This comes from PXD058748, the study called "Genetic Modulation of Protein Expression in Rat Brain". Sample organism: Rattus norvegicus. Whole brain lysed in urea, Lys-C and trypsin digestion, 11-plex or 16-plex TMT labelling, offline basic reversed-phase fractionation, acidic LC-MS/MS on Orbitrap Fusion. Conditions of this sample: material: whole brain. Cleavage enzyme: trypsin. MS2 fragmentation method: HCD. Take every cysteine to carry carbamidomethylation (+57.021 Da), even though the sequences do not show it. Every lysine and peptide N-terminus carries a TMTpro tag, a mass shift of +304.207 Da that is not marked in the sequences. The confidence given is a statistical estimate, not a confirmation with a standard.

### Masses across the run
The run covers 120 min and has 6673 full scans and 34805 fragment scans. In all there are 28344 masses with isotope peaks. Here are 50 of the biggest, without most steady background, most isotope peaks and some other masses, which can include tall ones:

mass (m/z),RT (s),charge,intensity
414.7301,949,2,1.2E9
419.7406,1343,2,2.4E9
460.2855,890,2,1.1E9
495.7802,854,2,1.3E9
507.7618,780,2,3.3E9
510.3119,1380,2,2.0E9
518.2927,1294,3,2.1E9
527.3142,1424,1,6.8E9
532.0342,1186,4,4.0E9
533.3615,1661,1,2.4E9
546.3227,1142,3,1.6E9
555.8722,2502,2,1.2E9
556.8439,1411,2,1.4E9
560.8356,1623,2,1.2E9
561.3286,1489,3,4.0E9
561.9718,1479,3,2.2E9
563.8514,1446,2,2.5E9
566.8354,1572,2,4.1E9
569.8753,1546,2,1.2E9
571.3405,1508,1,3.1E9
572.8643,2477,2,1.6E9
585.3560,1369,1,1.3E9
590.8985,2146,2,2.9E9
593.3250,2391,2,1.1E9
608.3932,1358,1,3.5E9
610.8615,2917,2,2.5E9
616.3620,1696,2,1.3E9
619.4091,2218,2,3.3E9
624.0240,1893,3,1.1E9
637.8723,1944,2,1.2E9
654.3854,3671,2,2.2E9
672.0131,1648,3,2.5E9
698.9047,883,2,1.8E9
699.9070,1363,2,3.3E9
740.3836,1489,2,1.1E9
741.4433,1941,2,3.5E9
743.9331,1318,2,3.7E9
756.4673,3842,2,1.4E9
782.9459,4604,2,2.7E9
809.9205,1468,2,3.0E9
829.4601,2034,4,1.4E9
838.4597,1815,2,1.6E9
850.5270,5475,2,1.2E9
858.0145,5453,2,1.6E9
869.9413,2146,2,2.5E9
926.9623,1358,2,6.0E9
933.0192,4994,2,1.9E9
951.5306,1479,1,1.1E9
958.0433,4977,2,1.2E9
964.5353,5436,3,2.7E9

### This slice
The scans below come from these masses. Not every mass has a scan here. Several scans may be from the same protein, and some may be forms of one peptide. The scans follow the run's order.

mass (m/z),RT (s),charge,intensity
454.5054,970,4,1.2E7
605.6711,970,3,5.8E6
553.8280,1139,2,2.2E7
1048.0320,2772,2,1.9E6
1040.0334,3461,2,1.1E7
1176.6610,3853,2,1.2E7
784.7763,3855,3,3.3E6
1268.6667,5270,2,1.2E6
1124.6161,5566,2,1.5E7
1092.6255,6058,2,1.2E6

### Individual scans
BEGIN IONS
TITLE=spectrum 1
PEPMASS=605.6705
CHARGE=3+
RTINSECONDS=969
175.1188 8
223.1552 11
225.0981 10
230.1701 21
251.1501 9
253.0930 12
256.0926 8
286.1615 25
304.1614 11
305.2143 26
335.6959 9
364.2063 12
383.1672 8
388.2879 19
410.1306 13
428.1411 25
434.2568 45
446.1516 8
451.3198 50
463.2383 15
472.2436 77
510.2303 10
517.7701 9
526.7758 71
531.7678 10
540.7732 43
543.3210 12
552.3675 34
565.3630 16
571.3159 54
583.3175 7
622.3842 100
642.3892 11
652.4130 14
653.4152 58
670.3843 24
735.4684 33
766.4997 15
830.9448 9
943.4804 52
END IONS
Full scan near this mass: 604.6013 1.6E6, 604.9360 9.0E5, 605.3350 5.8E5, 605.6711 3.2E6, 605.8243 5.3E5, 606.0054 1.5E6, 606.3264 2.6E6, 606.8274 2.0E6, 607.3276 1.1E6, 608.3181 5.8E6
Ion assignments: 451.3198 = y1; 565.3630 = y2; 622.3842 = y3; 735.4684 = y4; 434.2568 = b1; 571.3159 = b2; 286.1615 = b2++; 670.3843 = b3; 335.6959 = b3++; 364.2063 = b4++; 943.4804 = b6; 472.2436 = b6++; 540.7732 = b7++; 463.2383 = b6-H2O++; 531.7678 = b7-H2O++; 543.3210 = a2; 642.3892 = a3; 223.1552 = int. HL-CO; 225.0981 = int. DH-CO; 251.1501 = int. HL; 253.0930 = int. DH; 305.2143 = intact tag
Proposed peptide: EHVGTDHLGNK
Assignment confidence: 99%
Protein: RGD1560158 (Predicted), isoform CRA_b (Ndufaf2, A6I5J8)

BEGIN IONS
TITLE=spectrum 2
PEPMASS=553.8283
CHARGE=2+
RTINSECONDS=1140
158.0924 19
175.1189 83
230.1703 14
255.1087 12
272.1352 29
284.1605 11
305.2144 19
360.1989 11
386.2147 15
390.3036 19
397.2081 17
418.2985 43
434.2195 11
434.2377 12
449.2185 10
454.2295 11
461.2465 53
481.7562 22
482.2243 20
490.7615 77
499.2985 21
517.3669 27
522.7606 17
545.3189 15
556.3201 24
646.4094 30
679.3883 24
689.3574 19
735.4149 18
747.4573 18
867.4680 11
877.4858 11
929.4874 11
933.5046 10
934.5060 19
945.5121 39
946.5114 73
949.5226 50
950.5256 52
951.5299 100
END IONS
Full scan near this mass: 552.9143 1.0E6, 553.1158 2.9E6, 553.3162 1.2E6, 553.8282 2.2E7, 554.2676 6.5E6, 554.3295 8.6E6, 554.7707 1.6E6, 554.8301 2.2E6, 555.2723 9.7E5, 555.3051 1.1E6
Ion assignments: 175.1189 = y1; 360.1989 = y3; 461.2465 = y4; 689.3574 = y6; 418.2985 = b1; 517.3669 = b2; 646.4094 = b3; 747.4573 = b4; 158.0924 = y1-NH3; 272.1352 = y2-NH3; 390.3036 = a1; 545.3189 = precursor-NH3++; 305.2144 = intact tag
Proposed peptide: IVETANR
Assignment confidence: 95%
Protein: RGD1560158 (Predicted), isoform CRA_b (Ndufaf2, A6I5J8)

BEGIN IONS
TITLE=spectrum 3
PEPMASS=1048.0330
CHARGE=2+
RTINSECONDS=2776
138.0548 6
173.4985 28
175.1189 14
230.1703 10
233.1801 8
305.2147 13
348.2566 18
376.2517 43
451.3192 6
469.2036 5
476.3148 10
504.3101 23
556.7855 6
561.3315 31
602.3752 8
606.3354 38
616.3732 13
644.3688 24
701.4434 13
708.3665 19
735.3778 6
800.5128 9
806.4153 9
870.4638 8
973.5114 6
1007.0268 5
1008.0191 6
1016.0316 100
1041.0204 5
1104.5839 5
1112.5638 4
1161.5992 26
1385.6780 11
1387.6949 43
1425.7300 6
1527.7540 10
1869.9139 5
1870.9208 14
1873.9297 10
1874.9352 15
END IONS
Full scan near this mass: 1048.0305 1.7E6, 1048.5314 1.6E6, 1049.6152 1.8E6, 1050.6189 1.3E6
Ion assignments: 175.1189 = y1; 606.3354 = y5; 735.3778 = y6; 806.4153 = y7; 1104.5839 = y11; 1161.5992 = y12; 1387.6949 = y14; 376.2517 = b1; 504.3101 = b2; 561.3315 = b3; 708.3665 = b4; 973.5114 = y9-NH3; 1527.7540 = y16-CH4SO; 644.3688 = b4-CH4SO; 870.4638 = b6-CH4SO; 1112.5638 = b10-CH4SO; 1425.7300 = b13-CH4SO; 348.2566 = a1; 476.3148 = a2; 1016.0316 = precursor-CH4SO++; 469.2036 = int. PEGGGA; 305.2147 = intact tag
Proposed peptide: AQGM(ox)PEGGGALAEGFQVR
Assignment confidence: 99%
Protein: Mitofusin-2 (Mfn2, Q8R500)

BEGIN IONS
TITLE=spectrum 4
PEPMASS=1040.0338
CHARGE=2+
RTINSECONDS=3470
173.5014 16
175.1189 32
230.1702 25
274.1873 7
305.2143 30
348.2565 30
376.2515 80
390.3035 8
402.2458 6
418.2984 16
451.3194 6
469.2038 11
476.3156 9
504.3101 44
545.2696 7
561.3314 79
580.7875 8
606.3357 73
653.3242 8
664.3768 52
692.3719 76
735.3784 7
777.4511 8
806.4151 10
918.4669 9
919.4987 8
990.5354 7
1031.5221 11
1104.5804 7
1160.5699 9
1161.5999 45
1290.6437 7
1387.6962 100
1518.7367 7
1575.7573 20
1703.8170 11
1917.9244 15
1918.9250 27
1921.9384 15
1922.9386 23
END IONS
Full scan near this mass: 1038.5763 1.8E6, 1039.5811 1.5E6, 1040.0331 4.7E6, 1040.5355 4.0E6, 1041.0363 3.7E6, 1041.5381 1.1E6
Relative to scan 3, the neutral mass is about 16.00 Da lighter. The peaks in common include scan 3's b3, y1, y5, y6, y7, y11, y12 and y14. Shifted by that mass: that scan's b4 to 692.3719.
Ion assignments: 175.1189 = y1; 274.1873 = y2; 402.2458 = y3; 606.3357 = y5; 735.3784 = y6; 806.4151 = y7; 919.4987 = y8; 990.5354 = y9; 1104.5804 = y11; 1161.5999 = y12; 1290.6437 = y13; 1387.6962 = y14; 1518.7367 = y15; 1575.7573 = y16; 1703.8170 = y17; 376.2515 = b1; 504.3101 = b2; 561.3314 = b3; 692.3719 = b4; 918.4669 = b6; 1160.5699 = b10; 348.2565 = a1; 476.3156 = a2; 664.3768 = a4; 1031.5221 = precursor-NH3++; 469.2038 = int. PEGGGA; 305.2143 = intact tag
Proposed peptide: AQGMPEGGGALAEGFQVR
Assignment confidence: 99%
Protein: Mitofusin-2 (Mfn2, Q8R500)

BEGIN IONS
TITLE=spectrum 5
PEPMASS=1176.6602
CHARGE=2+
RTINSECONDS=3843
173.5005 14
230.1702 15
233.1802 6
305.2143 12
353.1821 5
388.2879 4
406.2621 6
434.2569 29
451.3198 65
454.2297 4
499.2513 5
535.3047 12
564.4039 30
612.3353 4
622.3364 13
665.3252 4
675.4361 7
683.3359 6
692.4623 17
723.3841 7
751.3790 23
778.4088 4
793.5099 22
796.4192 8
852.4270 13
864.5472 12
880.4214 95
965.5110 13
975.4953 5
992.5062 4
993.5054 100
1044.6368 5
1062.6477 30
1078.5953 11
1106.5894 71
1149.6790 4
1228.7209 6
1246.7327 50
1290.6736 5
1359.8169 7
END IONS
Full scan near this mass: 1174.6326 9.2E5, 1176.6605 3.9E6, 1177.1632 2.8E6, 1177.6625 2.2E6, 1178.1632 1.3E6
Ion assignments: 451.3198 = y1; 564.4039 = y2; 692.4623 = y3; 793.5099 = y4; 864.5472 = y5; 1062.6477 = y7; 1149.6790 = y8; 1246.7327 = y9; 1359.8169 = y10; 434.2569 = b1; 535.3047 = b2; 622.3364 = b3; 751.3790 = b4; 880.4214 = b5; 993.5054 = b6; 1106.5894 = b7; 1290.6736 = b9; 675.4361 = y3-NH3; 1044.6368 = y7-H2O; 1228.7209 = y9-H2O; 975.4953 = b6-H2O; 406.2621 = a1; 723.3841 = a4; 852.4270 = a5; 965.5110 = a6; 1078.5953 = a7; 454.2297 = int. PSPTA; 499.2513 = int. PTATQ; 612.3353 = int. PTATQI; 305.2143 = intact tag
Proposed peptide: ETSEELLPSPTATQIK
Assignment confidence: 99%
Protein: RGD1560158 (Predicted), isoform CRA_b (Ndufaf2, A6I5J8)

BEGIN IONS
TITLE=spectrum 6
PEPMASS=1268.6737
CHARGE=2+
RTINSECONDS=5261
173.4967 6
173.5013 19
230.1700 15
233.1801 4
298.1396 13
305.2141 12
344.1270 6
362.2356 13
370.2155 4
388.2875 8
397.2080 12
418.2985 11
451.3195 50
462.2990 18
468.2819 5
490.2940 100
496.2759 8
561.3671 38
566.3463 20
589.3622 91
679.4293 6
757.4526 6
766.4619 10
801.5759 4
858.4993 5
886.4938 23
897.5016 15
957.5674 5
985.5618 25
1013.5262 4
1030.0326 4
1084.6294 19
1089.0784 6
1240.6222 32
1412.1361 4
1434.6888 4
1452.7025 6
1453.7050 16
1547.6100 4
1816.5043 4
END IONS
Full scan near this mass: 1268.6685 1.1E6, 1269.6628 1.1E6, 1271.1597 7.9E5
Ion assignments: 451.3195 = y1; 566.3463 = y2; 679.4293 = y3; 766.4619 = y4; 897.5016 = y5; 1240.6222 = y8; 1452.7025 = y10; 362.2356 = b1; 490.2940 = b2; 589.3622 = b3; 757.4526 = b5; 886.4938 = b6; 985.5618 = b7; 1084.6294 = b8; 1434.6888 = y10-H2O; 462.2990 = a2; 561.3671 = a3; 858.4993 = a6; 957.5674 = a7; 298.1396 = int. PAE; 344.1270 = int. DPM; 397.2080 = int. VPAE; 496.2759 = int. PAEVV; 305.2141 = intact tag
Proposed peptide: GQVPAEVVPDPMDMSLDK
Assignment confidence: 90%
Protein: Similar to CLIP-170-related protein (Predicted) (Clip3, A6J9W1)

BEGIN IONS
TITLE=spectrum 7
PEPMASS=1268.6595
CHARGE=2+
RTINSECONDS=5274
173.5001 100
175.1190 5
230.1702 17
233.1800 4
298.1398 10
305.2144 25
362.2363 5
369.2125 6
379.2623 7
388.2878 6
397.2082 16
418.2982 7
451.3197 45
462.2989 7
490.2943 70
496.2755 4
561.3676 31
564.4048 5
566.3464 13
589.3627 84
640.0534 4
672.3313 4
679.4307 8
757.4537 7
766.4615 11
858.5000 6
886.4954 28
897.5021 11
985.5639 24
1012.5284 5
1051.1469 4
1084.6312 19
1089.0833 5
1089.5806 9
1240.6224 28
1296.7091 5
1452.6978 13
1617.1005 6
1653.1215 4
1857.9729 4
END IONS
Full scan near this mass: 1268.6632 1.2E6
The same precursor as scan 6 and at about the same time. The peaks in common include that scan's b8, y1, y2, y3, y4, y5, y8 and y10.
Ion assignments: 451.3197 = y1; 566.3464 = y2; 679.4307 = y3; 766.4615 = y4; 897.5021 = y5; 1012.5284 = y6; 1240.6224 = y8; 1452.6978 = y10; 362.2363 = b1; 490.2943 = b2; 589.3627 = b3; 757.4537 = b5; 886.4954 = b6; 985.5639 = b7; 1084.6312 = b8; 1296.7091 = b10; 462.2989 = a2; 561.3676 = a3; 858.5000 = a6; 298.1398 = int. PAE; 397.2082 = int. VPAE; 496.2755 = int. PAEVV; 305.2144 = intact tag
Proposed peptide: GQVPAEVVPDPMDMSLDK
Assignment confidence: 90%
Protein: Similar to CLIP-170-related protein (Predicted) (Clip3, A6J9W1)

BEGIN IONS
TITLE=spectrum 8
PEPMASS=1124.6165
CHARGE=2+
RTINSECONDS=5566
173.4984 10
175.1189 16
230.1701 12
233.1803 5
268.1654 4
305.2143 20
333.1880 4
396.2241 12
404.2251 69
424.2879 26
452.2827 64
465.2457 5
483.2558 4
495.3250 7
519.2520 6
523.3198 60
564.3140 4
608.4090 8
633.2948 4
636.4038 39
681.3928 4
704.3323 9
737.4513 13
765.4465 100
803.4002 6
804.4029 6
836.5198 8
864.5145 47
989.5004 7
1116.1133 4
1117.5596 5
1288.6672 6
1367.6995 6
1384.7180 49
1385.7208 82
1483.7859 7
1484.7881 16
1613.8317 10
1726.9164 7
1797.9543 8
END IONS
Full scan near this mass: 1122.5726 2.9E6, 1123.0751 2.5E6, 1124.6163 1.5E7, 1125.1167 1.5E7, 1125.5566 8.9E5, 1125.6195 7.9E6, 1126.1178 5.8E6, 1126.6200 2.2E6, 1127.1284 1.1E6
Ion assignments: 175.1189 = y1; 333.1880 = y3; 404.2251 = y4; 519.2520 = y5; 633.2948 = y6; 704.3323 = y7; 803.4002 = y8; 989.5004 = y10; 1117.5596 = y11; 1384.7180 = y14; 1483.7859 = y15; 452.2827 = b1; 523.3198 = b2; 636.4038 = b3; 765.4465 = b4; 864.5145 = b5; 1367.6995 = y14-NH3; 424.2879 = a1; 495.3250 = a2; 608.4090 = a3; 737.4513 = a4; 836.5198 = a5; 268.1654 = int. PGL; 396.2241 = int. PGLQ; 483.2558 = int. PGLQS; 305.2143 = intact tag; 804.4029 = y8 M+1; 1385.7208 = y14 M+1
Proposed peptide: FALEVPGLQSVVANDASAR
Assignment confidence: 99%
Protein: tRNA (guanine(26)-N(2))-dimethyltransferase (Trmt1, A0A140UHW6)

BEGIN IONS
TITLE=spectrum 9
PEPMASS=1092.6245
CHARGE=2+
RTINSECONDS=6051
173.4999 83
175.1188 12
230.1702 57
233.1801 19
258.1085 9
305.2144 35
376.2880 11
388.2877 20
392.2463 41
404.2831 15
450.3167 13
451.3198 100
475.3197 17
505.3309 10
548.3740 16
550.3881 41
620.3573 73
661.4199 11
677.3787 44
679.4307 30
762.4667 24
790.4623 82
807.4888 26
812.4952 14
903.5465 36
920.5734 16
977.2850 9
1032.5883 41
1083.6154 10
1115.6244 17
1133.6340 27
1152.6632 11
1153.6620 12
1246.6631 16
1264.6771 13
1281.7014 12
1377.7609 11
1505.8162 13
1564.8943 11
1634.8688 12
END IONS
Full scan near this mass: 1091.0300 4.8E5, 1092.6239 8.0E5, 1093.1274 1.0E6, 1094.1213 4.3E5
Ion assignments: 451.3198 = y1; 550.3881 = y2; 679.4307 = y3; 807.4888 = y4; 920.5734 = y5; 1152.6632 = y7; 1281.7014 = y8; 1564.8943 = y11; 392.2463 = b1; 505.3309 = b2; 620.3573 = b3; 677.3787 = b4; 790.4623 = b5; 903.5465 = b6; 1032.5883 = b7; 1133.6340 = b8; 1264.6771 = b9; 1377.7609 = b10; 1505.8162 = b11; 1634.8688 = b12; 661.4199 = y3-H2O; 1115.6244 = b8-H2O; 1246.6631 = b9-H2O; 762.4667 = a5; 1083.6154 = precursor-H2O++; 258.1085 = int. QE; 305.2144 = intact tag; 1153.6620 = y7 M+1
Proposed peptide: SLDGLLETMIQEVK
Assignment confidence: 99%
Protein: 25-hydroxycholesterol 7-alpha-hydroxylase (Cyp7b1, Q63688)

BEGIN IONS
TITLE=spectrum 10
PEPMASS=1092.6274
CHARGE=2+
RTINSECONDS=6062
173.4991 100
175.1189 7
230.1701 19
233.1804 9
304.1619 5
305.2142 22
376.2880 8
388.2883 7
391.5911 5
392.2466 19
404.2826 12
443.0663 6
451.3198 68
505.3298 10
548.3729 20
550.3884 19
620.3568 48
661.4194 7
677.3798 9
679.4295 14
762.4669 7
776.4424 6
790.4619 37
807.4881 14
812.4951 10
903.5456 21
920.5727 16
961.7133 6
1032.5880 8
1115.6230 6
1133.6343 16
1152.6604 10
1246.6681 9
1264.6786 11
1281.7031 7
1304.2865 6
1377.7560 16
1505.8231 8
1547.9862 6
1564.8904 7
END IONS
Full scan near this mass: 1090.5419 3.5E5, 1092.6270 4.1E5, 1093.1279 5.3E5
The same precursor as scan 9 and at about the same time. Recurring here: that scan's y1, y2, y3, y4, y5, y7, y8 and y11.
Ion assignments: 451.3198 = y1; 550.3884 = y2; 679.4295 = y3; 807.4881 = y4; 920.5727 = y5; 1152.6604 = y7; 1281.7031 = y8; 1564.8904 = y11; 392.2466 = b1; 505.3298 = b2; 620.3568 = b3; 677.3798 = b4; 790.4619 = b5; 903.5456 = b6; 1032.5880 = b7; 1133.6343 = b8; 1264.6786 = b9; 1377.7560 = b10; 1505.8231 = b11; 661.4194 = y3-H2O; 1115.6230 = b8-H2O; 1246.6681 = b9-H2O; 762.4669 = a5; 305.2142 = intact tag
Proposed peptide: SLDGLLETMIQEVK
Assignment confidence: 99%
Protein: 25-hydroxycholesterol 7-alpha-hydroxylase (Cyp7b1, Q63688)

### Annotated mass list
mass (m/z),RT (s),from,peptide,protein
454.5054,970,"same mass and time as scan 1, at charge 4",EHVGTDHLGNK,Ndufaf2
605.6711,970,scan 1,EHVGTDHLGNK,Ndufaf2
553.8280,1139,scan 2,IVETANR,Ndufaf2
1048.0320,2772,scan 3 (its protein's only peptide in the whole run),AQGM(ox)PEGGGALAEGFQVR,Mfn2 (rests on one peptide)
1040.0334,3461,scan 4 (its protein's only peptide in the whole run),AQGMPEGGGALAEGFQVR,Mfn2 (rests on one peptide)
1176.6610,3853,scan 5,ETSEELLPSPTATQIK,Ndufaf2
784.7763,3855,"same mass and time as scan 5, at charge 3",ETSEELLPSPTATQIK,Ndufaf2
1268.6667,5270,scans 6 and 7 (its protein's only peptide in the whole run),GQVPAEVVPDPMDMSLDK,Clip3 (rests on one peptide)
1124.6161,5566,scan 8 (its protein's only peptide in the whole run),FALEVPGLQSVVANDASAR,Trmt1 (rests on one peptide)
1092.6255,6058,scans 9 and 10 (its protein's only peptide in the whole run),SLDGLLETMIQEVK,Cyp7b1 (rests on one peptide)

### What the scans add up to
- Scans 1, 2 and 5: 3 peptides of RGD1560158 (Predicted), isoform CRA_b (Ndufaf2, A6I5J8). These scans cover residues 21-31, 51-57 and 114-129 of its 166 residues.